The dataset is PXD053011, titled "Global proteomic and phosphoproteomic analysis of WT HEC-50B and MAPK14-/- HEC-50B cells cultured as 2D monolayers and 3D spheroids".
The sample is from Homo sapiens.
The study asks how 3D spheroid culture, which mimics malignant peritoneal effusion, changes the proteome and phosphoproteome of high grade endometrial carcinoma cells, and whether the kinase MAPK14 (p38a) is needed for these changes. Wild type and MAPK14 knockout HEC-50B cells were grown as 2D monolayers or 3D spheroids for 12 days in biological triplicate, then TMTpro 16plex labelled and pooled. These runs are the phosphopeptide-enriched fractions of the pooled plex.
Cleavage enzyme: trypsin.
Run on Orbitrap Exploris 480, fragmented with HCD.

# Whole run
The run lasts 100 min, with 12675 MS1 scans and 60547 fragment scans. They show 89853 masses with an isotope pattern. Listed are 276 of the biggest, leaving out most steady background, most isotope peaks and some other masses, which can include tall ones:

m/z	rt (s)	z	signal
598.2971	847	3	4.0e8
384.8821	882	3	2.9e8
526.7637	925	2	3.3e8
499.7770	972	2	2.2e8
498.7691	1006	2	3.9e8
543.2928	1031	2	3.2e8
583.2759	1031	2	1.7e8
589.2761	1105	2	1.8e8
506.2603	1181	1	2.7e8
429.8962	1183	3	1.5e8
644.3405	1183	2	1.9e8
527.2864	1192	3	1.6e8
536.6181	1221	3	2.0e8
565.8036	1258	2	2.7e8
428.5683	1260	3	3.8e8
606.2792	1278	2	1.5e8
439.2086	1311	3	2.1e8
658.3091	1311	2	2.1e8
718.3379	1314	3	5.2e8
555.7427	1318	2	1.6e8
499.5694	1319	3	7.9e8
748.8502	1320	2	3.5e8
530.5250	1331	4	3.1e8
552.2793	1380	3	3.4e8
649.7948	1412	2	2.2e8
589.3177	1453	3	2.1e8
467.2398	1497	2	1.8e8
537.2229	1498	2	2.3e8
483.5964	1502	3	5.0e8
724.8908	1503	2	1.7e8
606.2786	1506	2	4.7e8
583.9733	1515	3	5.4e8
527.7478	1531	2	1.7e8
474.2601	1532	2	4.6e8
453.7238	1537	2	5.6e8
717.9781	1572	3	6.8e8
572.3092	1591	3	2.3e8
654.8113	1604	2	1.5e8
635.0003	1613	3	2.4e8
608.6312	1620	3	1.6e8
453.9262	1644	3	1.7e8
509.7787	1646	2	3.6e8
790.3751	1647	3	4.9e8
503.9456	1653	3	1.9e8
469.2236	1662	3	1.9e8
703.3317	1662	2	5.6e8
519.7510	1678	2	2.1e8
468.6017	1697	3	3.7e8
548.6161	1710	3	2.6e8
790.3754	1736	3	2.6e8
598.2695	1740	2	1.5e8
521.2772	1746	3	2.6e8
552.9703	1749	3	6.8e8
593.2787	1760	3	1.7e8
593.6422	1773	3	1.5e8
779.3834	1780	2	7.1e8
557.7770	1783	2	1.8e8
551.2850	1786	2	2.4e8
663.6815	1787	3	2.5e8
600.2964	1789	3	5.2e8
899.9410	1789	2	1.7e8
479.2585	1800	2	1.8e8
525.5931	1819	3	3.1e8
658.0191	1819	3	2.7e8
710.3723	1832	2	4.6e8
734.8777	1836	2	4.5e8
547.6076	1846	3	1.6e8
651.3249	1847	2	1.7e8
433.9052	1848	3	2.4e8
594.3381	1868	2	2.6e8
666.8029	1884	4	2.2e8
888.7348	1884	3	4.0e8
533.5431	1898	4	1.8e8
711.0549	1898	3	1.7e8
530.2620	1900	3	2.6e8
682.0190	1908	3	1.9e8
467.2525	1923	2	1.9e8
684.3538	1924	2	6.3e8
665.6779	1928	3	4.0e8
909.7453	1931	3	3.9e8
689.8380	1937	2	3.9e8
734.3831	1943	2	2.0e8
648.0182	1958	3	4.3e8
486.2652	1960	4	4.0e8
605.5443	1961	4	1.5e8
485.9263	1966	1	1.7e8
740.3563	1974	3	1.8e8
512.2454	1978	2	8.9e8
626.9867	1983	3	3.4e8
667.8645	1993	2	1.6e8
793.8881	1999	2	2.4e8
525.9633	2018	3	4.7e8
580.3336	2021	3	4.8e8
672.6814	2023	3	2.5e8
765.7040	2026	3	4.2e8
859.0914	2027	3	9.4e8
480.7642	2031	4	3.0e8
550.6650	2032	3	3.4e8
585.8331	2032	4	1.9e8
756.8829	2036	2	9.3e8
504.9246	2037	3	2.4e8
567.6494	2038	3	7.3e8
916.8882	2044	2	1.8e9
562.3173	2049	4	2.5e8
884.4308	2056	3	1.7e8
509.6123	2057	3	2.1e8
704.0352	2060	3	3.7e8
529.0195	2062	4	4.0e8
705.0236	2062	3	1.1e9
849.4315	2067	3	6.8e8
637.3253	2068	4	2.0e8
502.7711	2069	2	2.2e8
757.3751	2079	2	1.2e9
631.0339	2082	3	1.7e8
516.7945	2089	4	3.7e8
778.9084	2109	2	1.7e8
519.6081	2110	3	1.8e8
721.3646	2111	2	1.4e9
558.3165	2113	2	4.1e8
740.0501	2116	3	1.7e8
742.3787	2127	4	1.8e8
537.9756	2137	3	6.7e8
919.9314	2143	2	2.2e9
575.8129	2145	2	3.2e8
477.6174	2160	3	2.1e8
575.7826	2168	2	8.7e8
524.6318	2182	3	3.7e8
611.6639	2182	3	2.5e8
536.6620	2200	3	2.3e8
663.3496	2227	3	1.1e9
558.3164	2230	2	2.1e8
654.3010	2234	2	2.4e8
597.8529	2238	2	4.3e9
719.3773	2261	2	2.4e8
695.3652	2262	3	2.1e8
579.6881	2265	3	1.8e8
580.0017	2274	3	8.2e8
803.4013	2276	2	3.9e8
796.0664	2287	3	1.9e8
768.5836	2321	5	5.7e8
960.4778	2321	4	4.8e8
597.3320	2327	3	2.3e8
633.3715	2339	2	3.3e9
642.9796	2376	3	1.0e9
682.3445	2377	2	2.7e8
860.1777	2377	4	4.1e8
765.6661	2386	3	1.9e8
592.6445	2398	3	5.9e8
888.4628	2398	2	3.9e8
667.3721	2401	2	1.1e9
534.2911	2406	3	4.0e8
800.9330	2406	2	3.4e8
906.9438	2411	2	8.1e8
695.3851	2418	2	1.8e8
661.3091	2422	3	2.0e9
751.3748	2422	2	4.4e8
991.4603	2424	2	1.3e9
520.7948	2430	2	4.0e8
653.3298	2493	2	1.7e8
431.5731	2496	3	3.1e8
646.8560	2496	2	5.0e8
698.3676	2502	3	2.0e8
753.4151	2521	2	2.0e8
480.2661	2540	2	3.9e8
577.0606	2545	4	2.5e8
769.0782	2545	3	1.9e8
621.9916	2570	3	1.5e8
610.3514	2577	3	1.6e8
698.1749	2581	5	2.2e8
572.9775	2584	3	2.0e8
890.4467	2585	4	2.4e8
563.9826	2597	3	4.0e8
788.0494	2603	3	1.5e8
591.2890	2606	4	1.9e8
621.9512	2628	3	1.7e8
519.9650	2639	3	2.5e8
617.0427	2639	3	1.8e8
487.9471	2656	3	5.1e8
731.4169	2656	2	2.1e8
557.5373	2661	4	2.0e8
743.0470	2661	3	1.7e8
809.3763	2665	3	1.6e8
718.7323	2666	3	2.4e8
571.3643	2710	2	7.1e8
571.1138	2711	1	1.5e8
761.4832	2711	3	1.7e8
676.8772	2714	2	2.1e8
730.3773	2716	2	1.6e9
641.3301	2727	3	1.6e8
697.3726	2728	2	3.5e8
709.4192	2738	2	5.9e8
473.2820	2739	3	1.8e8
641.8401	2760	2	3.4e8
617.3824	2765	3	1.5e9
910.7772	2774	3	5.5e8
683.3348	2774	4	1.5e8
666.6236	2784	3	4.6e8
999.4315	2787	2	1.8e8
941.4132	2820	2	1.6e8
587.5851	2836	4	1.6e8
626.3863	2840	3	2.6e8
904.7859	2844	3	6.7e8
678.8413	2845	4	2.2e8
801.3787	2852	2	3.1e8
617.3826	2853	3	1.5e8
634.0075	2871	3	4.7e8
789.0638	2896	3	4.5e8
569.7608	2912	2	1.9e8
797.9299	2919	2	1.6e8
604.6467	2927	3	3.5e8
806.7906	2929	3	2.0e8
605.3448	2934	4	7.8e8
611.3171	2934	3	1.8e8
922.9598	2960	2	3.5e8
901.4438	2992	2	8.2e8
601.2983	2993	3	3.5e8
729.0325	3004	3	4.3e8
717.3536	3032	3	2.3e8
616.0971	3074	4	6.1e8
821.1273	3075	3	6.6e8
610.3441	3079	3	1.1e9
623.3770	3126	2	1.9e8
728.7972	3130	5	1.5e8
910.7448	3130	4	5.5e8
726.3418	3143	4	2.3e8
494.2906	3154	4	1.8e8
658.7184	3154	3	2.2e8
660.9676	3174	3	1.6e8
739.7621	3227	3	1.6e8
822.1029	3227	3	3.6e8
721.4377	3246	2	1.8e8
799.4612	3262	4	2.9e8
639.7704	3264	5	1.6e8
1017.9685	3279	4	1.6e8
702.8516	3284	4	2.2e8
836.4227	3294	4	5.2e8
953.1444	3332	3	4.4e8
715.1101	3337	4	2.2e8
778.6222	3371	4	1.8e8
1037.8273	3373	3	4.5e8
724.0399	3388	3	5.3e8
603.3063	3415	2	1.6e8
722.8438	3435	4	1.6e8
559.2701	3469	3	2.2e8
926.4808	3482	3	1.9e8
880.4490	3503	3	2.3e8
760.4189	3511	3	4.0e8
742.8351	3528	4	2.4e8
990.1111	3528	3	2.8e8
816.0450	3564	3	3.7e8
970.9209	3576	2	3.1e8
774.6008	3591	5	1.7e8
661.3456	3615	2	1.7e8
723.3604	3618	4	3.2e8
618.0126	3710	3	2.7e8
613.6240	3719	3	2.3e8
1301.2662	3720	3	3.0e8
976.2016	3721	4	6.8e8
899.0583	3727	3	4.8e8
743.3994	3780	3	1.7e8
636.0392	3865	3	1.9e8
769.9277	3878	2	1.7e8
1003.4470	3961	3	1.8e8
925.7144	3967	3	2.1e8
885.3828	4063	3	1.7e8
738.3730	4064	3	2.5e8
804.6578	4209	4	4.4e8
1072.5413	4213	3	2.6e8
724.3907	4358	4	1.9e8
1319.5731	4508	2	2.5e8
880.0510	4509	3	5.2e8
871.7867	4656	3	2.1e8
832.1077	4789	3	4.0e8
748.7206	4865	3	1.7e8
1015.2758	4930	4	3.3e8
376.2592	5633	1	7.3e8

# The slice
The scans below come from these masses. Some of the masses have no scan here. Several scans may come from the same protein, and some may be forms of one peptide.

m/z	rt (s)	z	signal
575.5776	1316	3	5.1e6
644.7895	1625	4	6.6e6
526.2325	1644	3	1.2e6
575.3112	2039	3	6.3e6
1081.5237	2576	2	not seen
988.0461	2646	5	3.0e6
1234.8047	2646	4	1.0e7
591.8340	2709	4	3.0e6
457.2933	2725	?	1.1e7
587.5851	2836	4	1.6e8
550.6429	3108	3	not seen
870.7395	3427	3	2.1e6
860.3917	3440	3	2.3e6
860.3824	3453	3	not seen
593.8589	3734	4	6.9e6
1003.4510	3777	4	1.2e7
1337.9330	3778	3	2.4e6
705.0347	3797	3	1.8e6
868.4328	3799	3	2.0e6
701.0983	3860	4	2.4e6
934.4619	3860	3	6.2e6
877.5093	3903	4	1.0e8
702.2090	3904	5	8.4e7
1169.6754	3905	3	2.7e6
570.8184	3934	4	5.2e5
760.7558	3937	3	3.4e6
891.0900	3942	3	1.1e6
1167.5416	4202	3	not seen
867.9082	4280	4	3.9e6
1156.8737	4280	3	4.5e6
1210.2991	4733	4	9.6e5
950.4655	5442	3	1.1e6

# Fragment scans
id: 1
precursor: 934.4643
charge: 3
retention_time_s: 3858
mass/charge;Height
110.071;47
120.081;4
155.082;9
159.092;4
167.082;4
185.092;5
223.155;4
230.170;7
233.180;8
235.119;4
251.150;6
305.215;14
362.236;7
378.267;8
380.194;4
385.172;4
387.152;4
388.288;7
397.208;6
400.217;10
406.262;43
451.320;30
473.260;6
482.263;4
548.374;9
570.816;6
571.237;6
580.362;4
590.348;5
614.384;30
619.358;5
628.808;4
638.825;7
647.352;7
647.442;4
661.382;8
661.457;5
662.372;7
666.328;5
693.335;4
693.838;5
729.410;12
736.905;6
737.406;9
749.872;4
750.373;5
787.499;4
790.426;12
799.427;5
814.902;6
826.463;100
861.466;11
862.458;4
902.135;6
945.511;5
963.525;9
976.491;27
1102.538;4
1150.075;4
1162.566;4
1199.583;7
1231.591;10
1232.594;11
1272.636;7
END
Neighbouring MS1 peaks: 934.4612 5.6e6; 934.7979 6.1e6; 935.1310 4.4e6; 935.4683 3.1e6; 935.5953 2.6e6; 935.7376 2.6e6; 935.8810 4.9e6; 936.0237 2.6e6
Peptide: [+304.2071]-TPSAEADWS[+79.9663]PGLELHPDYK[+304.2071] [0.99]
Protein: Deoxynucleoside triphosphate triphosphohydrolase SAMHD1 (SAMHD1, Q9Y3Z3)
Annotated peaks:
mz,ion
826.463,y4
110.071,imm. H
406.262,b1
451.320,y1
614.384,y2
976.491,b7
305.215,intact tag
790.426,b5
729.410,y3
1232.594,b9-H3PO4 iso1
861.466,b6
1231.591,b9-H3PO4
737.406,y10^2 iso1
963.525,y5
155.082,int PG
661.382,b4
378.267,a1
647.352,int PGLELH
251.150,int LH
473.260,y5-H2O^2
397.208,int PGLE
736.905,y10^2
571.237,int PSAEAD
185.092,int PS
590.348,b3
945.511,y5-H2O
159.092,imm. W
380.194,int ELH
387.152,int AEAD
1162.566,b8
235.119,int HP
482.263,y5^2
385.172,int PSAE
223.155,int LH-CO
167.082,int PS-H2O

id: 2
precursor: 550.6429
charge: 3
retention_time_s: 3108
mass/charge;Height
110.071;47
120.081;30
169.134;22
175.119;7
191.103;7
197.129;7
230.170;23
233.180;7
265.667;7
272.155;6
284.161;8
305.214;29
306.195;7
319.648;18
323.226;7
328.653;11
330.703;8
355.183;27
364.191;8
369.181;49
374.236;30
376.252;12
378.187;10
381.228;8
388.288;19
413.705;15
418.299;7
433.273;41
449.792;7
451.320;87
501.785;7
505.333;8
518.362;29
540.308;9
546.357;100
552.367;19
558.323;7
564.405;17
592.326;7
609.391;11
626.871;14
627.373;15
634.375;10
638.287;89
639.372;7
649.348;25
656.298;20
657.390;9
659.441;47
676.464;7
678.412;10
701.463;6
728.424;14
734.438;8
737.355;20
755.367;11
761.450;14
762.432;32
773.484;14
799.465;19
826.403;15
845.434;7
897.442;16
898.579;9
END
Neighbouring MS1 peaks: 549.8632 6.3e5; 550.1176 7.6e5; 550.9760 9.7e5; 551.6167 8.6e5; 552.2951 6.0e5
Peptide: [+304.2071]-AGLLNTS[+79.9663]GTK[+304.2071] [0.85]; alternatively [+304.2071]-AGLLNT[+79.9663]SGTK[+304.2071] [0.15]
Same sequence; the site is what is uncertain.
Protein: Protein VAC14 homolog (VAC14, Q08AM6)
Annotated peaks under the best match:
mz,ion
546.357,b3
451.320,y1
659.441,b4
433.273,b2
305.214,intact tag
518.362,a3
552.367,y2
773.484,b5
376.252,b1
609.391,y3
678.412,y4-H3PO4

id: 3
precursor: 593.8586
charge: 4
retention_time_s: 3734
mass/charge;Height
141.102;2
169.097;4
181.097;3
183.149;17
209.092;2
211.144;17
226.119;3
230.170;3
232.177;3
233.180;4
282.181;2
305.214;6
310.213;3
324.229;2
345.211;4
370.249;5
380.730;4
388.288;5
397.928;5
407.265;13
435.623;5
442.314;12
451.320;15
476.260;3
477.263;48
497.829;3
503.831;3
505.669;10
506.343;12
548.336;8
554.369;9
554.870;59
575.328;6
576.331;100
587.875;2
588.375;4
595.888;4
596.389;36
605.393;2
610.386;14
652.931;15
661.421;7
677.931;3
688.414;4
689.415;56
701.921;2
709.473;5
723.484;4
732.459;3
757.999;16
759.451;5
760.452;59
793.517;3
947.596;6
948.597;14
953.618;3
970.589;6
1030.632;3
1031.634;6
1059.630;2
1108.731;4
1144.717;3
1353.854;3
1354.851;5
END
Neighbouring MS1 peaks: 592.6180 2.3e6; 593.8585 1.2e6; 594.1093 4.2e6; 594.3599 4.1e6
Peptide: [+304.2071]-GDVIAPLIT[+79.9663]PQK[+304.2071]K[+304.2071] [0.99]
Protein: Deoxynucleoside triphosphate triphosphohydrolase SAMHD1 (SAMHD1, Q9Y3Z3)
Annotated peaks:
mz,ion
576.331,b3
760.452,b5
554.870,y4^2
689.415,b4
477.263,b2
596.389,y5-H3PO4^2
183.149,int PL-CO
211.144,int PL
757.999,y8-H3PO4^2
652.931,y6-H3PO4^2
451.320,y1
442.314,y2^2
506.343,y3^2
548.336,a3
661.421,a4
970.589,b7
305.214,intact tag
709.473,y7-H3PO4^2
370.249,y4^3
169.097,int AP
1108.731,y4
497.829,y3-NH3^2
732.459,a5
793.517,y9-H3PO4^2
226.119,int PQ
324.229,int PLI
141.102,int AP-CO
282.181,int IAP
701.921,y6^2

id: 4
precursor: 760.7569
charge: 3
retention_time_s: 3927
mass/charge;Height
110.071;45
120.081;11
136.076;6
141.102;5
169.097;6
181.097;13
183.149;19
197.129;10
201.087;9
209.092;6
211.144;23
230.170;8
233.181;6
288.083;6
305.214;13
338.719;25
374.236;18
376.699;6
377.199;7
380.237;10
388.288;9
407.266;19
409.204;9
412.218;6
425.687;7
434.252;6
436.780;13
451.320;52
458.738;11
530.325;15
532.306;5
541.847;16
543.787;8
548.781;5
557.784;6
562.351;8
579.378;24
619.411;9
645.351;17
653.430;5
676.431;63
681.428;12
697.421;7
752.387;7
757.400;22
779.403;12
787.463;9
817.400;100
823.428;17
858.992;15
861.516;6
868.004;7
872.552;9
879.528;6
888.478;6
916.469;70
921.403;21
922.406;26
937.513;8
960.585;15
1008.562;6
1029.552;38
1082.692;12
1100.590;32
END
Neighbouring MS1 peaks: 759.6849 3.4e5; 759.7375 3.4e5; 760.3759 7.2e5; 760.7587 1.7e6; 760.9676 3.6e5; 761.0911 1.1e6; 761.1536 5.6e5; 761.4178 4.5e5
Peptide: [+304.2071]-PQDGDVIAPLIT[+79.9663]PQK[+304.2071] [0.99]
Protein: Deoxynucleoside triphosphate triphosphohydrolase SAMHD1 (SAMHD1, Q9Y3Z3)
Annotated peaks:
mz,ion
817.400,b5
916.469,b6
676.431,y3
451.320,y1
1029.552,b7
1100.590,b8
338.719,y3^2
579.378,y2
211.144,int PL
183.149,int PL-CO
645.351,b3
541.847,y7-H3PO4^2
530.325,b2
305.214,intact tag
436.780,y5-H3PO4^2
1082.692,y7-H3PO4
380.237,y4-H3PO4^2
872.552,y5-H3PO4
562.351,y2-NH3
169.097,int AP
888.478,a6
288.083,int DGD
141.102,int AP-CO

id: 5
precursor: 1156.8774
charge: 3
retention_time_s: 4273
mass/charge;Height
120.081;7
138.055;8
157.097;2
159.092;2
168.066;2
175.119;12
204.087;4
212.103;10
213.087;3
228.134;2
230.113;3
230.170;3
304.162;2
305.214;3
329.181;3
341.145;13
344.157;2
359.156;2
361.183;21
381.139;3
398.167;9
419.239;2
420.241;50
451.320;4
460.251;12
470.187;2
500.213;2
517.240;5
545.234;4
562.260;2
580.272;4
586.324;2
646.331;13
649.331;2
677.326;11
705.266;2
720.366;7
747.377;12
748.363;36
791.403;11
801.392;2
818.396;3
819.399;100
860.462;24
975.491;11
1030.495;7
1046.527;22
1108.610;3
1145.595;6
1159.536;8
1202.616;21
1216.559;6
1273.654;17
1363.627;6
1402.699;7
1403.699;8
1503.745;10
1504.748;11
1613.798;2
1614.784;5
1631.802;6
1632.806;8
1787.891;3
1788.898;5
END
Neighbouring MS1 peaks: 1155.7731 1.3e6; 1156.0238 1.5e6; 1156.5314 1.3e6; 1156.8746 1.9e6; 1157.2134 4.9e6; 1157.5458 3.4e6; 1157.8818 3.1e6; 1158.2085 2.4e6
Peptide: [+304.2071]-DPC[+57.0215]AAPNEGFC[+57.0215]SAGVQTEAGVADLTWVGER [0.99]
Protein: Methylosome protein WDR77 (WDR77, Q9BQA1)
Annotated peaks:
mz,ion
819.399,b5
420.241,b1
748.363,b4
860.462,y7
1046.527,y9
1202.616,y11
361.183,y3
1273.654,y12
646.331,y5
341.145,int PNE
747.377,y6
175.119,y1
460.251,y4
677.326,b3
791.403,a5
1504.748,y14 iso1
975.491,y8
1503.745,y14
212.103,int PN
398.167,int PNEG
1159.536,b8
1632.806,y15 iso1
1403.699,y13 iso1
120.081,imm. F
720.366,a4
1030.495,b7
1402.699,y13
1631.802,y15
1363.627,b10
1216.559,b9
1145.595,y10
1614.784,y15-NH3
1788.898,y17 iso1
545.234,int PNEGF
1787.891,y17
305.214,intact tag
329.181,int VQT
230.113,int QT
228.134,int VQ
705.266,int PNEGFC[+57.0215]
649.331,a3
304.162,y2
157.097,int GV
1613.798,y15-H2O
344.157,y3-NH3
801.392,b5-H2O
159.092,imm. W
359.156,int QTE

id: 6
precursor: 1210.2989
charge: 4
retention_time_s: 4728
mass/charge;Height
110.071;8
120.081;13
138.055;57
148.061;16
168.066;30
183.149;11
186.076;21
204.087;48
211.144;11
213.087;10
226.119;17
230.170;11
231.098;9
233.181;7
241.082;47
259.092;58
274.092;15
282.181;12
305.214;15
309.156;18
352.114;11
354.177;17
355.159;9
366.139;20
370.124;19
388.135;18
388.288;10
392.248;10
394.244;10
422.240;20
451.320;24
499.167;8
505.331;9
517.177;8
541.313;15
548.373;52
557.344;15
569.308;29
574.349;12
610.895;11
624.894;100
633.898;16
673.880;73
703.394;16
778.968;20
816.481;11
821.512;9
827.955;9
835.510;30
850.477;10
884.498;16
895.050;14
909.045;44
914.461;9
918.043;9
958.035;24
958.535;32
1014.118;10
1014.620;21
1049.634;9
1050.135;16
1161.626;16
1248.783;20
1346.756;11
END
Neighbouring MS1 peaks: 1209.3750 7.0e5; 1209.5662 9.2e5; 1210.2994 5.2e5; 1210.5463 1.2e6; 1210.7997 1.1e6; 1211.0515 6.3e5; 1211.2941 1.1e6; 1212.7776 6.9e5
Peptide: [+304.2071]-SIS[+79.9663]EIK[+304.2071]PPNLFPLAPQEITHC[+57.0215]HDEDDDEEEEEEEE [0.90]
Protein: Cytosolic purine 5'-nucleotidase (NT5C2, P49902)
Annotated peaks:
mz,ion
624.894,b6-H3PO4^2
673.880,b6^2
259.092,y2-H2O
909.045,b11-H3PO4^2
958.535,b11^2 iso1
835.510,b10-H3PO4^2
569.308,int PPNLF
958.035,b11^2
1014.620,b13-H3PO4^2 iso1
778.968,b9-H3PO4^2
422.240,int PPNL
1248.783,b6-H3PO4
388.135,y3-H2O
309.156,int PPN
226.119,int PQ
1050.135,b14-H3PO4^2 iso1
884.498,b10^2
703.394,b4-H3PO4
148.061,y1
305.214,intact tag
120.081,imm. F
574.349,b3-H3PO4
282.181,int PLA
211.144,int PL
183.149,int PL-CO
1346.756,b6
816.481,b5-H3PO4
392.248,b1
1014.118,b13-H3PO4^2
355.159,int PQE
914.461,b5
827.955,b9^2
1049.634,b14-H3PO4^2
505.331,b2
517.177,y4-H2O
110.071,imm. H

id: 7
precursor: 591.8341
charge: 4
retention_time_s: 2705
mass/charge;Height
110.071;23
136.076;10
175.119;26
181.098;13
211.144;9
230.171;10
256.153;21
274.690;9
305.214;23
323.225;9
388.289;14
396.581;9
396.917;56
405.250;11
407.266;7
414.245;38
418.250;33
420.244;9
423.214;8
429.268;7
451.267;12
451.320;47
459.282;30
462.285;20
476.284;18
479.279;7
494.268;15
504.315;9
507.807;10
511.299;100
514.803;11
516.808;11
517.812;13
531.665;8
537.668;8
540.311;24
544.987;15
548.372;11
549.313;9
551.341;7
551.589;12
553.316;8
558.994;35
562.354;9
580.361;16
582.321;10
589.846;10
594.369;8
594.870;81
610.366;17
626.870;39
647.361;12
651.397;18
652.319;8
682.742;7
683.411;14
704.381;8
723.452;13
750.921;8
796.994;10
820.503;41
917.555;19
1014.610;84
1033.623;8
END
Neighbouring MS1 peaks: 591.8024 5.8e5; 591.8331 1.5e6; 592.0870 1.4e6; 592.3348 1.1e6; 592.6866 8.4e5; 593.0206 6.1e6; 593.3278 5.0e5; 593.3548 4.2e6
Peptide: [+304.2071]-M[+15.9949]RK[+304.2071]ET[+79.9663]PPPLVPPAAR [0.99]
Protein: Methylosome protein WDR77 (WDR77, Q9BQA1)
Annotated peaks:
mz,ion
511.299,y5
1014.610,y10
820.503,y8
626.870,b5-H3PO4^2
414.245,y4
459.282,y9^2
175.119,y1
305.214,intact tag
256.153,y5^2
917.555,y9
610.366,y6
580.361,a2
494.268,y5-NH3
723.452,y7
405.250,int PPPL
507.807,y10^2
504.315,int PPPLV
407.266,int PPLV

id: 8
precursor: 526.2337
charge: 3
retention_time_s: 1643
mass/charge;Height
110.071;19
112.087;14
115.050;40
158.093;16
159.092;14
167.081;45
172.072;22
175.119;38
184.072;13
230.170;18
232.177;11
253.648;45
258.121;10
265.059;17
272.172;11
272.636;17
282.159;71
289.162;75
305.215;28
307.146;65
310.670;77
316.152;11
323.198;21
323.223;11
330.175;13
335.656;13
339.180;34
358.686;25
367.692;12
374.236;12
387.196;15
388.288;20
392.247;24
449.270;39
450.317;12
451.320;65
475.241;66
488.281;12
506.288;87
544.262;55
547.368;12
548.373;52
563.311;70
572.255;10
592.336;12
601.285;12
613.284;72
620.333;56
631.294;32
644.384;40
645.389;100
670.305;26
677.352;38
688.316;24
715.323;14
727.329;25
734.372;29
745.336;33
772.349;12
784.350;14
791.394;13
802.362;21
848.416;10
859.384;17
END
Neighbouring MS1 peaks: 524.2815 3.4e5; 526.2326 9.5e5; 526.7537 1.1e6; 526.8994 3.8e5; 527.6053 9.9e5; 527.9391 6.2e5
Peptide: [+304.2071]-SGGGGGGGGSS[+79.9663]WGGR [0.95]
Protein: Heterogeneous nuclear ribonucleoprotein A0 (HNRNPA0, Q13151)
Annotated peaks:
mz,ion
506.288,b3
289.162,y3
563.311,b4
475.241,y4
620.333,b5
544.262,y5-H3PO4
115.050,int GG
449.270,b2
175.119,y1
677.352,b6
745.336,y8-H3PO4
631.294,y6-H3PO4
734.372,b7
305.215,intact tag
392.247,b1
688.316,y7-H3PO4
172.072,int GGG
802.362,y9-H3PO4
859.384,y10-H3PO4
272.636,y5-H3PO4^2
158.093,y1-NH3
112.087,imm. R-NH3
159.092,imm. W
791.394,b8
592.336,a5
488.281,b3-H2O
316.152,y6-H3PO4^2
848.416,b9

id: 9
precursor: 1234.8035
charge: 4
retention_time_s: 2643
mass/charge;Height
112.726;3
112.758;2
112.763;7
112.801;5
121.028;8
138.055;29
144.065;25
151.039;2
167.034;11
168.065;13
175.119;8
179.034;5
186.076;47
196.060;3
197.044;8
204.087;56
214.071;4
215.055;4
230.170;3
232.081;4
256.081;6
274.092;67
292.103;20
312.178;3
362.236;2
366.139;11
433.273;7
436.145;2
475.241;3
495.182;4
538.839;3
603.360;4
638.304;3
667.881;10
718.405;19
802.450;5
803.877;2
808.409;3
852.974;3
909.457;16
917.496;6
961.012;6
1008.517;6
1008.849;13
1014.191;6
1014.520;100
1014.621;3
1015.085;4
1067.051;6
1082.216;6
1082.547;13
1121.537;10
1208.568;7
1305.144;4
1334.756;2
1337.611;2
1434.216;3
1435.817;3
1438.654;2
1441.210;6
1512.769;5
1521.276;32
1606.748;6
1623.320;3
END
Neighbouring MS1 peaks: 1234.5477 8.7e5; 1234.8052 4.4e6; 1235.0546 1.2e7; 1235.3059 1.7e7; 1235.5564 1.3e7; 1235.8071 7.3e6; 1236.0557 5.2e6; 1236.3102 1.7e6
Peptide: [+304.2071]-GAPNK[+304.2071]EETPATESPDTGLYYHR + O-linked sugar of composition HexNAc2Hex2NeuAc4 (+1894.646 Da) (site open) [0.90]
Protein: Nucleobindin-1 (NUCB1, Q02818)
Annotated peaks:
mz,ion
1014.520,Y0^3
274.092,oxonium NeuAc-H2O
204.087,oxonium HexNAc
186.076,oxonium HexNAc-H2O
1521.276,Y0^2
138.055,oxonium HexNAc fragment
144.065,oxonium HexNAc fragment
292.103,oxonium NeuAc
718.405,b8^2
909.457,y7
1082.547,Y1^3 iso1
168.065,oxonium HexNAc-2H2O
366.139,oxonium HexHexNAc
667.881,b7^2
1121.537,y9
175.119,y1
1208.568,y10
433.273,b2
917.496,b12^2
961.012,b13^2
1606.748,y14
1067.051,b15^2
1082.216,Y1^3
802.450,b10^2
603.360,b6^2
1305.144,y20^2
852.974,b11^2
638.304,y4
475.241,y3
808.409,y6
538.839,b5^2
312.178,y2
1434.216,b21^2
1337.611,y11
1334.756,b7
1438.654,y12
803.877,y14^2
362.236,b1

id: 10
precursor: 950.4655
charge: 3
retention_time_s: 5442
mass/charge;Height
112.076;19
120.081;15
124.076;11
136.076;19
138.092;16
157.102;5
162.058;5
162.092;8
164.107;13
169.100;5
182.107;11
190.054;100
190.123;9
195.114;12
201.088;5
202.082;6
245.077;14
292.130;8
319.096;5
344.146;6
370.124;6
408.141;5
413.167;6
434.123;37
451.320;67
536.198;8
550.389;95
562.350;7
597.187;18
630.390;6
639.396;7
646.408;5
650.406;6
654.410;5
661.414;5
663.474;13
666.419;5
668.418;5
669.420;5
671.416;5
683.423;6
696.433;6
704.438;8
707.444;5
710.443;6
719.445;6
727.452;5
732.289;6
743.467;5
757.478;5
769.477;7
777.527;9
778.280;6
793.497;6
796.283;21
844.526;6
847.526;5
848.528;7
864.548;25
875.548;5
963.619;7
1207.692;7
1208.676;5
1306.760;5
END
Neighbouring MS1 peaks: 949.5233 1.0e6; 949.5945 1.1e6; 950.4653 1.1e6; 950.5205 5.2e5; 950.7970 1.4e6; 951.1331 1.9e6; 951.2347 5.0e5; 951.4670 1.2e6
Peptide: [+42.0106]-M[+15.9949]EDYQAAEETAFVVDEVSNIVK[+304.2071] [0.99]
Protein: Dynein light chain Tctex-type 1 (DYNLT1, P63172)
Annotated peaks:
mz,ion
190.054,b1
550.389,y2
451.320,y1
434.123,b3
864.548,y5
796.283,b6
136.076,imm. Y
597.187,b4
120.081,imm. F
245.077,int ED
663.474,y3
536.198,int EDYQ
292.130,int YQ
1207.692,y8
963.619,y6
344.146,int VDE
370.124,b3-CH4SO
732.289,b6-CH4SO
202.082,int SN
162.058,a1
408.141,int EDY
319.096,b2
847.526,y5-NH3
1306.760,y9
201.088,int AE

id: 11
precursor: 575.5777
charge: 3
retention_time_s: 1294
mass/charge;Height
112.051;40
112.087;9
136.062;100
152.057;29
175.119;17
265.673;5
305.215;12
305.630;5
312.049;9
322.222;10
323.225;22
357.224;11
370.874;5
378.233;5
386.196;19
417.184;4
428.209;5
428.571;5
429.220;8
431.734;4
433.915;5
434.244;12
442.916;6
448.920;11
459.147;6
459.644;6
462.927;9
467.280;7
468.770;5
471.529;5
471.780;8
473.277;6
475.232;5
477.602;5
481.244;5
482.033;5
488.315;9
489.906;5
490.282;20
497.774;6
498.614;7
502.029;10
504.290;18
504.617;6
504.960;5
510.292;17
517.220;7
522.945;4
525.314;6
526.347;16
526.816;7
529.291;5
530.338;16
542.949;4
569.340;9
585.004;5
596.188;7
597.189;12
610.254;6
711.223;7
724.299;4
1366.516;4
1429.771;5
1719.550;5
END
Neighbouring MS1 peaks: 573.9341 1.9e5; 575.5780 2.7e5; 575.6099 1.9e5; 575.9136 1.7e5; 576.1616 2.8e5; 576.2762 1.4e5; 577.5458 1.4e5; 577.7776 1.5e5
Peptide: unknown

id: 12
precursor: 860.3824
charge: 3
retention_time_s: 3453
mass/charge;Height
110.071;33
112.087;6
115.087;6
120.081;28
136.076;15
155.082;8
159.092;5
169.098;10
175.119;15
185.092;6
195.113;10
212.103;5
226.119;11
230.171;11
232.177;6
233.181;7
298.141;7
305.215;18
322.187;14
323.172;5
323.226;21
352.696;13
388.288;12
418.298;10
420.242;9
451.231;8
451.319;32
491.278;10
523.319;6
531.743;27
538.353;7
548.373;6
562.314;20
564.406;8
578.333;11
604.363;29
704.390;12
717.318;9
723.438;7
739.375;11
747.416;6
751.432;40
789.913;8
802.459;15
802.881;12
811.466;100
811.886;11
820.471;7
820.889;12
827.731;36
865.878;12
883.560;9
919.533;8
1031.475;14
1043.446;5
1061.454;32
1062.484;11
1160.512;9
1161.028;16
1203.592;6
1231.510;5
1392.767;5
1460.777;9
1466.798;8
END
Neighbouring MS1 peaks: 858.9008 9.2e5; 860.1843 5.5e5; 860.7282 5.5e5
Peptide: [+304.2071]-DALFPAEGGAADC[+57.0215]ES[+79.9663]PREFR [0.90]
Protein: WASP homolog-associated protein with actin, membranes and microtubules (WHAMM, Q8TF30)
Annotated peaks:
mz,ion
751.432,b4
827.731,p-H3PO4^3
604.363,b3
120.081,imm. F
531.743,y8-H3PO4^2
305.215,intact tag
175.119,y1
322.187,y2
1031.475,y19-H3PO4^2
352.696,y5^2
704.390,y5
865.878,y16-H3PO4^2
1062.484,y8-H3PO4
226.119,y3^2
491.278,b2
420.242,b1
717.318,y13-H3PO4^2
451.231,y3
298.141,int PAE
723.438,a4
112.087,imm. R-NH3

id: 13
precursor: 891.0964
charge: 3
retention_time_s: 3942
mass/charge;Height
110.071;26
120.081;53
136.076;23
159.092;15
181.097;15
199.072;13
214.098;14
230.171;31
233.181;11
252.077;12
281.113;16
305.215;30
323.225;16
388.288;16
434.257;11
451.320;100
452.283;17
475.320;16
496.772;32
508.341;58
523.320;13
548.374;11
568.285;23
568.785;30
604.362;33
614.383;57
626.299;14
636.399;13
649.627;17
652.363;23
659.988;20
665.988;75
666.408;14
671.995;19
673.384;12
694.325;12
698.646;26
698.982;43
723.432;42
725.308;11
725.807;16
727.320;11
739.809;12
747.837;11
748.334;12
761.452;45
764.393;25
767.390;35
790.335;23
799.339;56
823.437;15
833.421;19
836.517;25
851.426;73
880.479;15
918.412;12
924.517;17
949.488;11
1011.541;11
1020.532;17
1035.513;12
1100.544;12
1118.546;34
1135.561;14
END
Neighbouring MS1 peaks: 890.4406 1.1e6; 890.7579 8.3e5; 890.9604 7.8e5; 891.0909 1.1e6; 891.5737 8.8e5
Peptide: [+304.2071]-GLEC[+57.0215]SPST[+79.9663]PTMNSYFYK[+304.2071] picked at isotope +1 [0.50]; alternatively [+304.2071]-GLEC[+57.0215]SPSTPT[+79.9663]MNSYFYK[+304.2071] picked at isotope +1 [0.30]; alternatively anything else [0.20]
Same sequence; the site is what is uncertain.
Protein: Protein VAC14 homolog (VAC14, Q08AM6)
Annotated peaks under the best match:
mz,ion
451.320,y1
851.426,b5
614.383,y2
120.081,imm. F
761.452,y3
1118.546,b8-H3PO4
604.362,b3
305.215,intact tag
764.393,b4
136.076,imm. Y
833.421,b5-H2O
924.517,y4
475.320,b2
1035.513,b7
1011.541,y5

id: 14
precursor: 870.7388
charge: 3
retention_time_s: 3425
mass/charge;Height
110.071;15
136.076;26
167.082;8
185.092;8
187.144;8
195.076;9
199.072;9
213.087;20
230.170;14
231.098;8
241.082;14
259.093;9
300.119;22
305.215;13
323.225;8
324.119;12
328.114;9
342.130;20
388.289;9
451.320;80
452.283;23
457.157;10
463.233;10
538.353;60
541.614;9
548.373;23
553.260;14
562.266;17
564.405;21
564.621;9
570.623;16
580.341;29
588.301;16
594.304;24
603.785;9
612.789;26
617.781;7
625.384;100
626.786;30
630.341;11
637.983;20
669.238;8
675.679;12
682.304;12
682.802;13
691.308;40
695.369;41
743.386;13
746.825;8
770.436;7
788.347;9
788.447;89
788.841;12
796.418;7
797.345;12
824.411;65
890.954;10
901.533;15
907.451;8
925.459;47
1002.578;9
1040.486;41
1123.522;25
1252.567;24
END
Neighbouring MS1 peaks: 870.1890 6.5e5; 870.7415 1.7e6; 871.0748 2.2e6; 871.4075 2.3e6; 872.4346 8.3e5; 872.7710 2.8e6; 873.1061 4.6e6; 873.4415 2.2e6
Peptide: no reliable match

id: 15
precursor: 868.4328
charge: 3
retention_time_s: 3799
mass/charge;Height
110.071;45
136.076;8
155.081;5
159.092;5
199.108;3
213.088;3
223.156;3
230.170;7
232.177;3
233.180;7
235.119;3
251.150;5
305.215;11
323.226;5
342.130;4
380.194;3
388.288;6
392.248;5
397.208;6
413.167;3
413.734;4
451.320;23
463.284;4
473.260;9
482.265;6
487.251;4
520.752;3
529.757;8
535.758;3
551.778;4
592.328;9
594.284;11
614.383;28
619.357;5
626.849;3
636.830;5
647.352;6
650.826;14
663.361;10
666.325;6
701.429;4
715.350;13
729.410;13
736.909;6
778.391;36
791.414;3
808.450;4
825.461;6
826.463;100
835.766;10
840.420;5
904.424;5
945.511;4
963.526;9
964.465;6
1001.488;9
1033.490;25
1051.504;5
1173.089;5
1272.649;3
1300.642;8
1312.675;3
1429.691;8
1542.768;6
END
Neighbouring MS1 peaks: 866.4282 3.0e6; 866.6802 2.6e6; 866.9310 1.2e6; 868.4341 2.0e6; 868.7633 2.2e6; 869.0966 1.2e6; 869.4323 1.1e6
Against scan 1, this peptide measures about 198.09 Da lighter. Recurring here: scan 1's y1, y2, y3, y4, y5, y5^2 and y10^2. Shifted by that mass: that scan's b3 to 392.248 (b1 here), b4 to 463.284 (b2 here), b5 to 592.328 (b3 here), b6 to 663.361 (b4 here), b7 to 778.391 (b5 here).
Peptide: [+304.2071]-SAEADWS[+79.9663]PGLELHPDYK[+304.2071] [0.99]
Protein: Deoxynucleoside triphosphate triphosphohydrolase SAMHD1 (SAMHD1, Q9Y3Z3)
Annotated peaks:
mz,ion
826.463,y4
110.071,imm. H
778.391,b5
614.383,y2
1033.490,b7-H3PO4
451.320,y1
729.410,y3
305.215,intact tag
835.766,p-H3PO4^3
663.361,b4
592.328,b3
473.260,y5-H2O^2
963.526,y5
1429.691,b11-H3PO4
136.076,imm. Y
1300.642,b10-H3PO4
964.465,b6
1542.768,b12-H3PO4
397.208,int PGLE
647.352,int PGLELH
482.265,y5^2
736.909,y10^2
251.150,int LH
840.420,b13-H3PO4^2
392.248,b1
155.081,int PG
159.092,imm. W
945.511,y5-H2O
463.284,b2
413.734,y4^2
808.450,y4-H2O
380.194,int ELH
223.156,int LH-CO
235.119,int HP
213.088,int PD

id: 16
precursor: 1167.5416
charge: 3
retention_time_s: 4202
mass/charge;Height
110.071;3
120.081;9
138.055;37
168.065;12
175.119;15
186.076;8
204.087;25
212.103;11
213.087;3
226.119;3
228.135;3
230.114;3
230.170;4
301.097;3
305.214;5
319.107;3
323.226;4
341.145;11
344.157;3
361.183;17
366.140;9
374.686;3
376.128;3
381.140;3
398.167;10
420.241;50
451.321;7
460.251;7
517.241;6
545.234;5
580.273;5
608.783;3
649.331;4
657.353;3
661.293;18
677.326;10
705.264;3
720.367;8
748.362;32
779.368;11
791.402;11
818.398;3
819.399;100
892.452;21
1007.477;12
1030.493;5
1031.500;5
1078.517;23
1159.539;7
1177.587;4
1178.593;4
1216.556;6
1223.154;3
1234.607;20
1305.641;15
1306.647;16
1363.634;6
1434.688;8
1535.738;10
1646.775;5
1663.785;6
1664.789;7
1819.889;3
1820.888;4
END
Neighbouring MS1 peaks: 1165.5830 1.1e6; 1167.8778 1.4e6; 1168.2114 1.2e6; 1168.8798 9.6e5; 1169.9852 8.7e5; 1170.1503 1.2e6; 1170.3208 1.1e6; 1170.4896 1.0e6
Compared with scan 5, this peptide measures about 31.99 Da heavier. The peaks in common include that scan's b5, b7, b8, b9, b10, y1, y3 and y4. Moved by the same mass: that scan's y6 to 779.368, y7 to 892.452, y8 to 1007.477, y9 to 1078.517, y10 to 1177.587.
Peptide: [+304.2071]-DPC[+57.0215]AAPNEGFC[+57.0215]SAGVQTEAGVADLTW[+31.9898]VGER [0.90]
Protein: Methylosome protein WDR77 (WDR77, Q9BQA1)
Annotated peaks:
mz,ion
819.399,b5
420.241,b1
748.362,b4
1078.517,y9
892.452,y7
1234.607,y11
661.293,y5-NH3
361.183,y3
1306.647,y12 iso1
1305.641,y12
175.119,y1
1007.477,y8
791.402,a5
212.103,int PN
341.145,int PNE
779.368,y6
677.326,b3
398.167,int PNEG
1535.738,y14
120.081,imm. F
720.367,a4
1434.688,y13
1664.789,y15 iso1
1159.539,b8
460.251,y4
1216.556,b9
1363.634,b10
1663.785,y15
1030.493,b7
1031.500,b7 iso1
545.234,int PNEGF
1646.775,y15-NH3
305.214,intact tag
1178.593,y10 iso1
1177.587,y10
649.331,a3
1820.888,y17 iso1
230.114,int QT
376.128,int C[+57.0215]SAG
301.097,int C[+57.0215]SA-H2O
344.157,y3-NH3
705.264,int PNEGFC[+57.0215]
1819.889,y17
228.135,int VQ
319.107,int C[+57.0215]SA

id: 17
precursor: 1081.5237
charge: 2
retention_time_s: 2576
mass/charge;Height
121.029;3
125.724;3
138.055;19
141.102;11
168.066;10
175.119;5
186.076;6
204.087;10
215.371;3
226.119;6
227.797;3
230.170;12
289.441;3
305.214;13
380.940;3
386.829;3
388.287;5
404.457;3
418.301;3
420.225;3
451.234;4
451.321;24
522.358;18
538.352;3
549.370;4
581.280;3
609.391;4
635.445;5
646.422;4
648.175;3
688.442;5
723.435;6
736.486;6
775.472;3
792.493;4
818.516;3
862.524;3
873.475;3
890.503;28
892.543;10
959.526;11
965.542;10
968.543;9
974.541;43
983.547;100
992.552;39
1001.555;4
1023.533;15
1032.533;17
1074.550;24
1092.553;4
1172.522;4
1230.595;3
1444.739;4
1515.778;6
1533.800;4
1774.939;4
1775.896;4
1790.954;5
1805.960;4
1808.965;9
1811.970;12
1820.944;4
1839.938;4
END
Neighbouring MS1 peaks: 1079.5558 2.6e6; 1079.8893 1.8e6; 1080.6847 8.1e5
Peptide: [+304.2071]-LNRSDS[+79.9663]DSS[+79.9663]TLAK[+304.2071] [0.60]; alternatively [+304.2071]-LNRSDS[+79.9663]DS[+79.9663]STLAK[+304.2071] [0.40]
Same sequence; the site is what is uncertain.
Protein: Protein WWC2 (WWC2, Q6AWC2)
Annotated peaks under the best match:
mz,ion
890.503,b5
451.321,y1
1074.550,b7-H3PO4
522.358,y2
1032.533,p-H3PO4^2
305.214,intact tag
959.526,b6-H3PO4
892.543,y6-H3PO4
736.486,y4
635.445,y3
688.442,b3
1172.522,b7
418.301,b1
775.472,b4
873.475,b5-NH3

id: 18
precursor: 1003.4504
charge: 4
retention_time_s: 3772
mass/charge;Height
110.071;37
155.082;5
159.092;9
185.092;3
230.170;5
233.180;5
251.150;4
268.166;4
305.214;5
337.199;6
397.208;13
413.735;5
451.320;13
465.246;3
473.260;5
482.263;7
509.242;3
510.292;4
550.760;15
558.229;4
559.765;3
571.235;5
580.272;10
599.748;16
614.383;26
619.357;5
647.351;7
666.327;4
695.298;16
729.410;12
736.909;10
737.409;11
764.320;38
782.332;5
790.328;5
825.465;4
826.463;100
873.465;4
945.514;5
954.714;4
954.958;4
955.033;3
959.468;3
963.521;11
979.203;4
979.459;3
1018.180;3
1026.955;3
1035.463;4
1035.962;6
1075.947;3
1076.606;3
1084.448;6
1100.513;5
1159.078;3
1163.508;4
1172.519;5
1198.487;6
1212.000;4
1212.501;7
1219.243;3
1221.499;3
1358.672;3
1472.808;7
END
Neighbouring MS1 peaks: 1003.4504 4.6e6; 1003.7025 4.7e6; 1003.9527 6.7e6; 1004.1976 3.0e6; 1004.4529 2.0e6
Compared with scan 1, this peptide measures about 1209.40 Da heavier. Shared peaks include that scan's y1, y2, y3, y4, y5, y5^2 and y10^2.
Peptide: [+304.2071]-C[+57.0215]DDS[+79.9663]PRT[+79.9663]PSNTPSAEADWSPGLELHPDYK[+304.2071] [0.85]; alternatively [+304.2071]-C[+57.0215]DDS[+79.9663]PRTPSNT[+79.9663]PSAEADWSPGLELHPDYK[+304.2071] [0.05]
Same sequence; the site is what is uncertain.
Protein: Deoxynucleoside triphosphate triphosphohydrolase SAMHD1 (SAMHD1, Q9Y3Z3)
Annotated peaks under the best match:
mz,ion
826.463,y4
764.320,b4-H3PO4
110.071,imm. H
614.383,y2
599.748,b7-H3PO4^2
695.298,b3
451.320,y1
397.208,int PGLE
729.410,y3
737.409,y10^2 iso1
963.521,y5
580.272,b2
736.909,y10^2
159.092,imm. W
647.351,int PGLELH
1472.808,y10
482.263,y5^2
1084.448,b17-H3PO4^2
1198.487,b7-H3PO4
155.082,int PG
413.735,y4^2
945.514,y5-H2O
473.260,y5-H2O^2
571.235,int PSAEAD
305.214,intact tag
510.292,int PGLEL
268.166,int PGL
873.465,y12^2
251.150,int LH
558.229,b6^2
509.242,b6-H3PO4^2
1076.606,y6
185.092,int PS
465.246,b1

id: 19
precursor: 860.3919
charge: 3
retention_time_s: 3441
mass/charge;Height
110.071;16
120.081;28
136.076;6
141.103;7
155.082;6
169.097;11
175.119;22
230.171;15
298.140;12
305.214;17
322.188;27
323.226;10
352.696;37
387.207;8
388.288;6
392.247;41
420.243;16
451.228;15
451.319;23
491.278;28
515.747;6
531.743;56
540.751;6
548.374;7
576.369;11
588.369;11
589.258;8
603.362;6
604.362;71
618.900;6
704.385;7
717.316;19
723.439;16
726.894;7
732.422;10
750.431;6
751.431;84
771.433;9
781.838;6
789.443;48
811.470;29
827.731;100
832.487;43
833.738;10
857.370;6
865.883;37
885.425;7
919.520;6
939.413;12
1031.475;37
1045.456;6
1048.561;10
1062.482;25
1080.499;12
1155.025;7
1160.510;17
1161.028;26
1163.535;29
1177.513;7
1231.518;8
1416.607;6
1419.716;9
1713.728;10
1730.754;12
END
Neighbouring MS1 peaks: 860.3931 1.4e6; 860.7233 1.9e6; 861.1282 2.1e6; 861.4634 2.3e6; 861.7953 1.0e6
Same precursor as scan 12 and at about the same time. The peaks in common include that scan's b2, b3, b4, y1, y2, y3, y5 and y5^2.
Peptide: [+304.2071]-DALFPAEGGAADC[+57.0215]ES[+79.9663]PREFR [0.99]
Protein: WASP homolog-associated protein with actin, membranes and microtubules (WHAMM, Q8TF30)
Annotated peaks:
mz,ion
827.731,p-H3PO4^3
751.431,b4
604.362,b3
531.743,y8-H3PO4^2
392.247,a1
1031.475,y19-H3PO4^2
352.696,y5^2
865.883,y16-H3PO4^2
120.081,imm. F
491.278,b2
322.188,y2
1062.482,y8-H3PO4
175.119,y1
717.316,y13-H3PO4^2
305.214,intact tag
420.243,b1
723.439,a4
451.228,y3
939.413,y17-H3PO4^2
298.140,int PAE
1080.499,b18-H3PO4^2
1730.754,y16-H3PO4
169.097,int PA
576.369,a3
1048.561,b7
1419.716,b12
387.207,y6-H3PO4^2
589.258,y9-H3PO4^2
704.385,y5
1177.513,y9-H3PO4
141.103,int PA-CO
919.520,b6
781.838,y14-H3PO4^2

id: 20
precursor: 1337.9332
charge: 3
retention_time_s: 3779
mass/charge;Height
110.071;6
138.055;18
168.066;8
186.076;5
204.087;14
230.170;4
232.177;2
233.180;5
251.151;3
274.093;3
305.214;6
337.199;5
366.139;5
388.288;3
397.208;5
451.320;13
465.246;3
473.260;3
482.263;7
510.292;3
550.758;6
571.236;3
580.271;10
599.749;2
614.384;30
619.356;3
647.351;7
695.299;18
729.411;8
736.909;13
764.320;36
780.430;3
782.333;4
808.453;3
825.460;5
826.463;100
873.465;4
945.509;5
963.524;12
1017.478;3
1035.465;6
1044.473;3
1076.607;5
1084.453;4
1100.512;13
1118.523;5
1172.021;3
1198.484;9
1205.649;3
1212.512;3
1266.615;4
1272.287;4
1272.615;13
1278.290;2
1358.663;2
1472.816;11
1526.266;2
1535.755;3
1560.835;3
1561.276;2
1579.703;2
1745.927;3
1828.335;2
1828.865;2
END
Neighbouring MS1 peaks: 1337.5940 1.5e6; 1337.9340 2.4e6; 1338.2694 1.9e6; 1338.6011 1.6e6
Peptide: [+304.2071]-C[+57.0215]DDS[+79.9663]PRT[+79.9663]PSNTPSAEADWSPGLELHPDYK[+304.2071] picked at isotope +1 [0.40]; alternatively [+304.2071]-C[+57.0215]DDS[+79.9663]PRTPSNT[+79.9663]PSAEADWSPGLELHPDYK[+304.2071] picked at isotope +1 [0.20]; alternatively [+304.2071]-C[+57.0215]DDS[+79.9663]PRTPS[+79.9663]NTPSAEADWSPGLELHPDYK[+304.2071] picked at isotope +1 [0.15]; alternatively [+304.2071]-C[+57.0215]DDS[+79.9663]PRTPSNTPS[+79.9663]AEADWSPGLELHPDYK[+304.2071] picked at isotope +1 [0.10]; alternatively anything else [0.15]
Same sequence; the site is what is uncertain.
Protein: Deoxynucleoside triphosphate triphosphohydrolase SAMHD1 (SAMHD1, Q9Y3Z3)
Annotated peaks under the best match:
mz,ion
826.463,y4
764.320,b4-H3PO4
614.384,y2
695.299,b3
451.320,y1
736.909,y10^2
963.524,y5
1472.816,y10
580.271,b2
1198.484,b7-H3PO4
729.411,y3
647.351,int PGLELH
482.263,y5^2
110.071,imm. H
305.214,intact tag
397.208,int PGLE
1076.607,y6
945.509,y5-H2O
1084.453,b17-H3PO4^2
873.465,y12^2
1017.478,b6-H3PO4
473.260,y5-H2O^2
571.236,int PSAEAD
1205.649,y7
780.430,y11^2
251.151,int LH
465.246,b1
1745.927,y12
510.292,int PGLEL
808.453,y4-H2O
1526.266,y25-H3PO4^2
599.749,b7-H3PO4^2

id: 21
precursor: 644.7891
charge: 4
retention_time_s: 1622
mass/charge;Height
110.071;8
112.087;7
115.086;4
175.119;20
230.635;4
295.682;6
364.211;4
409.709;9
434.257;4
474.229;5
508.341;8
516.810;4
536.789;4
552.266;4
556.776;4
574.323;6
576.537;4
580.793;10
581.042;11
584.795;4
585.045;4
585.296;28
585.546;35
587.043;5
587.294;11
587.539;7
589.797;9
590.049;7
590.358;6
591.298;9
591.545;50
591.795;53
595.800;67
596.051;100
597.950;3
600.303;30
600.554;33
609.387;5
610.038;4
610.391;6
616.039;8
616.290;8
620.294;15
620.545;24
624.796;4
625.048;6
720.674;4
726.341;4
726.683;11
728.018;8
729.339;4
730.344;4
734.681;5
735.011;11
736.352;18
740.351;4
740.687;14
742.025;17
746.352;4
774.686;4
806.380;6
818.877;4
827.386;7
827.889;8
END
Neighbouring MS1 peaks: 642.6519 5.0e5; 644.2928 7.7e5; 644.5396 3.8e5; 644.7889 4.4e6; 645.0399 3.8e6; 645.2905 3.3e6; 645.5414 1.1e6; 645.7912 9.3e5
Peptide: unknown

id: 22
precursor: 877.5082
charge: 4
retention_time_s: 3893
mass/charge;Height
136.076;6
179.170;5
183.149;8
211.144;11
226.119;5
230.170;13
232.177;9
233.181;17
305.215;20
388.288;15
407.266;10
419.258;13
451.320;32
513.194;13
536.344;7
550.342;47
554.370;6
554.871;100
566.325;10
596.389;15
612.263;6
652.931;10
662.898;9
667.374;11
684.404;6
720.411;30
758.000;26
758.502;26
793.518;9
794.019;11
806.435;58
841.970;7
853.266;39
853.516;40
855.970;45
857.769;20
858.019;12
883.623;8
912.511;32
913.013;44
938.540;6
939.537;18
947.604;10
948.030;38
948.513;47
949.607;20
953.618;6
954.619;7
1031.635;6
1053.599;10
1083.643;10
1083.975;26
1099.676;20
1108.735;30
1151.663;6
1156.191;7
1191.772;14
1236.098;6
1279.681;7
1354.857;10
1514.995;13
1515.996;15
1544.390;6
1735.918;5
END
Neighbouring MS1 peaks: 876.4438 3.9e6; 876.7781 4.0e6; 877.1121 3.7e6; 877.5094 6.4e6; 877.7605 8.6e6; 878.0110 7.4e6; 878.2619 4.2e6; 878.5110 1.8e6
Relative to scan 3, this peptide measures about 1134.60 Da heavier. The peaks in common include scan 3's y1, y4 and y4^2.
Peptide: [+304.2071]-NFTK[+304.2071]PQDGDVIAPLIT[+79.9663]PQK[+304.2071]K[+304.2071] [0.99]
Protein: Deoxynucleoside triphosphate triphosphohydrolase SAMHD1 (SAMHD1, Q9Y3Z3)
Annotated peaks:
mz,ion
554.871,y4^2
806.435,b9^2
550.342,b4^2
855.970,b10^2
913.013,b11^2 iso1
948.030,b12^2
912.511,b11^2
451.320,y1
1108.735,y4
720.411,b7^2
758.502,y8-H3PO4^2 iso1
758.000,y8-H3PO4^2
305.215,intact tag
1099.676,b4
1515.996,y8-H3PO4 iso1
596.389,y5-H3PO4^2
1191.772,y5-H3PO4
1514.995,y8-H3PO4
419.258,b1
513.194,int PQDGD
794.019,y9-H3PO4^2 iso1
211.144,int PL
667.374,b3
652.931,y6-H3PO4^2
566.325,b2
662.898,b6^2
793.518,y9-H3PO4^2
883.623,y2
183.149,int PL-CO
612.263,int PQDGDV
226.119,int PQ

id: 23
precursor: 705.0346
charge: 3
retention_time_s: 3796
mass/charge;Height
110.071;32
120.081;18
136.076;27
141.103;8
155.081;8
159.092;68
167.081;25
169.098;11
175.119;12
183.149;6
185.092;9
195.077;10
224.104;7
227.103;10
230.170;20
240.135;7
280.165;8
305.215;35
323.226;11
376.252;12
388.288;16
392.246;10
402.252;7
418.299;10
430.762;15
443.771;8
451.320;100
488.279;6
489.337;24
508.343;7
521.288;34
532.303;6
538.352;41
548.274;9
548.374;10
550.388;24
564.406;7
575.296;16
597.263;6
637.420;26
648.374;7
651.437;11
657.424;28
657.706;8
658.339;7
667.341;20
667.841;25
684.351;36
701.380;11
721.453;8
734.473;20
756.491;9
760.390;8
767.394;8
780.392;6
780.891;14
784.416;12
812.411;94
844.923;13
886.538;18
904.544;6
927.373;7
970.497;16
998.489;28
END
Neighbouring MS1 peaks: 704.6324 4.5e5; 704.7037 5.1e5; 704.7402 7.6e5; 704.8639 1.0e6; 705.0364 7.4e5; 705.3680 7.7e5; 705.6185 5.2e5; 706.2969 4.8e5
Peptide: [+304.2071]-SEYQWITS[+79.9663]PSVK[+304.2071] [0.95]; alternatively [+304.2071]-SEYQWIT[+79.9663]SPSVK[+304.2071] [0.05]
Same sequence; the site is what is uncertain.
Protein: Centrosomal protein of 78 kDa (CEP78, Q5JTW2)
Annotated peaks under the best match:
mz,ion
451.320,y1
812.411,b4
159.092,imm. W
684.351,b3
305.215,intact tag
521.288,b2
998.489,b5
136.076,imm. Y
637.420,y3
167.081,int PS-H2O
550.388,y2
734.473,y4
970.497,a5
784.416,a4
392.246,b1
185.092,int PS
402.252,y5-H3PO4^2
904.544,y6-H3PO4

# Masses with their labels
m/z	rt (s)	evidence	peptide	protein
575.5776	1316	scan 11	unknown	-
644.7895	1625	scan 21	unknown	-
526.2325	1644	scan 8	[+304.2071]-SGGGGGGGGSS[+79.9663]WGGR	HNRNPA0
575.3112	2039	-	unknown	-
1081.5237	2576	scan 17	[+304.2071]-LNRSDS[+79.9663]DSS[+79.9663]TLAK[+304.2071] (site uncertain)	WWC2
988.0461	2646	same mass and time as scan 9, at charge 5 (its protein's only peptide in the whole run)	[+304.2071]-GAPNK[+304.2071]EETPATESPDTGLYYHR with O-linked sugar of composition HexNAc2Hex2NeuAc4 (+1894.646 Da) (unlocalised)	NUCB1 (rests on one peptide)
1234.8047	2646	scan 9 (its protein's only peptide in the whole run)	[+304.2071]-GAPNK[+304.2071]EETPATESPDTGLYYHR and O-linked sugar of composition HexNAc2Hex2NeuAc4 (+1894.646 Da), position not fixed by the fragments	NUCB1 (rests on one peptide)
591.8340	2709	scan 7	[+304.2071]-M[+15.9949]RK[+304.2071]ET[+79.9663]PPPLVPPAAR	WDR77
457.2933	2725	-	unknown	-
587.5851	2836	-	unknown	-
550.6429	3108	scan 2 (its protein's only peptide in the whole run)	[+304.2071]-AGLLNTS[+79.9663]GTK[+304.2071] (site uncertain)	VAC14 (rests on one peptide)
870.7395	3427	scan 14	unknown	-
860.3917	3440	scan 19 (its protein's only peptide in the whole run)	[+304.2071]-DALFPAEGGAADC[+57.0215]ES[+79.9663]PREFR	WHAMM (rests on one peptide)
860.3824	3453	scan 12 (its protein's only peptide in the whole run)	[+304.2071]-DALFPAEGGAADC[+57.0215]ES[+79.9663]PREFR	WHAMM (rests on one peptide)
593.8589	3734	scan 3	[+304.2071]-GDVIAPLIT[+79.9663]PQK[+304.2071]K[+304.2071]	SAMHD1
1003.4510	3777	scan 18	[+304.2071]-C[+57.0215]DDS[+79.9663]PRT[+79.9663]PSNTPSAEADWSPGLELHPDYK[+304.2071] (site uncertain)	SAMHD1
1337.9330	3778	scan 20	[+304.2071]-C[+57.0215]DDS[+79.9663]PRT[+79.9663]PSNTPSAEADWSPGLELHPDYK[+304.2071] picked at isotope +1 (site uncertain)	SAMHD1
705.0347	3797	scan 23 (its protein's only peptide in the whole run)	[+304.2071]-SEYQWITS[+79.9663]PSVK[+304.2071] (site uncertain)	CEP78 (rests on one peptide)
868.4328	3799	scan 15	[+304.2071]-SAEADWS[+79.9663]PGLELHPDYK[+304.2071]	SAMHD1
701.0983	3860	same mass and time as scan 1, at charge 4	[+304.2071]-TPSAEADWS[+79.9663]PGLELHPDYK[+304.2071]	SAMHD1
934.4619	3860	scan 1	[+304.2071]-TPSAEADWS[+79.9663]PGLELHPDYK[+304.2071]	SAMHD1
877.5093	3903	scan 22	[+304.2071]-NFTK[+304.2071]PQDGDVIAPLIT[+79.9663]PQK[+304.2071]K[+304.2071]	SAMHD1
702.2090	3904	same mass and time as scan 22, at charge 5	[+304.2071]-NFTK[+304.2071]PQDGDVIAPLIT[+79.9663]PQK[+304.2071]K[+304.2071]	SAMHD1
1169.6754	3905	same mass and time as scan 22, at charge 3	[+304.2071]-NFTK[+304.2071]PQDGDVIAPLIT[+79.9663]PQK[+304.2071]K[+304.2071]	SAMHD1
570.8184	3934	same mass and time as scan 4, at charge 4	[+304.2071]-PQDGDVIAPLIT[+79.9663]PQK[+304.2071]	SAMHD1
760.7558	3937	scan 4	[+304.2071]-PQDGDVIAPLIT[+79.9663]PQK[+304.2071]	SAMHD1
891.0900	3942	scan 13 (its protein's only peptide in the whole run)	[+304.2071]-GLEC[+57.0215]SPST[+79.9663]PTMNSYFYK[+304.2071] picked at isotope +1 (site uncertain)	VAC14 (rests on one peptide)
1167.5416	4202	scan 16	[+304.2071]-DPC[+57.0215]AAPNEGFC[+57.0215]SAGVQTEAGVADLTW[+31.9898]VGER	WDR77
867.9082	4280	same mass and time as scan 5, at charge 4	[+304.2071]-DPC[+57.0215]AAPNEGFC[+57.0215]SAGVQTEAGVADLTWVGER	WDR77
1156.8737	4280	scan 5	[+304.2071]-DPC[+57.0215]AAPNEGFC[+57.0215]SAGVQTEAGVADLTWVGER	WDR77
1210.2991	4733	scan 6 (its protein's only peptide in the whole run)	[+304.2071]-SIS[+79.9663]EIK[+304.2071]PPNLFPLAPQEITHC[+57.0215]HDEDDDEEEEEEEE	NT5C2 (rests on one peptide)
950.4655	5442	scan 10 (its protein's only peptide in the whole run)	[+42.0106]-M[+15.9949]EDYQAAEETAFVVDEVSNIVK[+304.2071]	DYNLT1 (rests on one peptide)

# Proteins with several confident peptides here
- Scans 1, 3, 4, 15, 18, 20 and 22: 6 peptides of Deoxynucleoside triphosphate triphosphohydrolase SAMHD1 (SAMHD1, Q9Y3Z3). These scans cover residues 15-43 and 577-596 of its 626 residues.
- Scans 2 and 13: 2 peptides of Protein VAC14 homolog (VAC14, Q08AM6). These scans cover residues 503-529 of its 782 residues.
- Scans 5, 7 and 16: 2 peptides of Methylosome protein WDR77 (WDR77, Q9BQA1). These scans cover residues 1-15 and 63-92 of its 342 residues.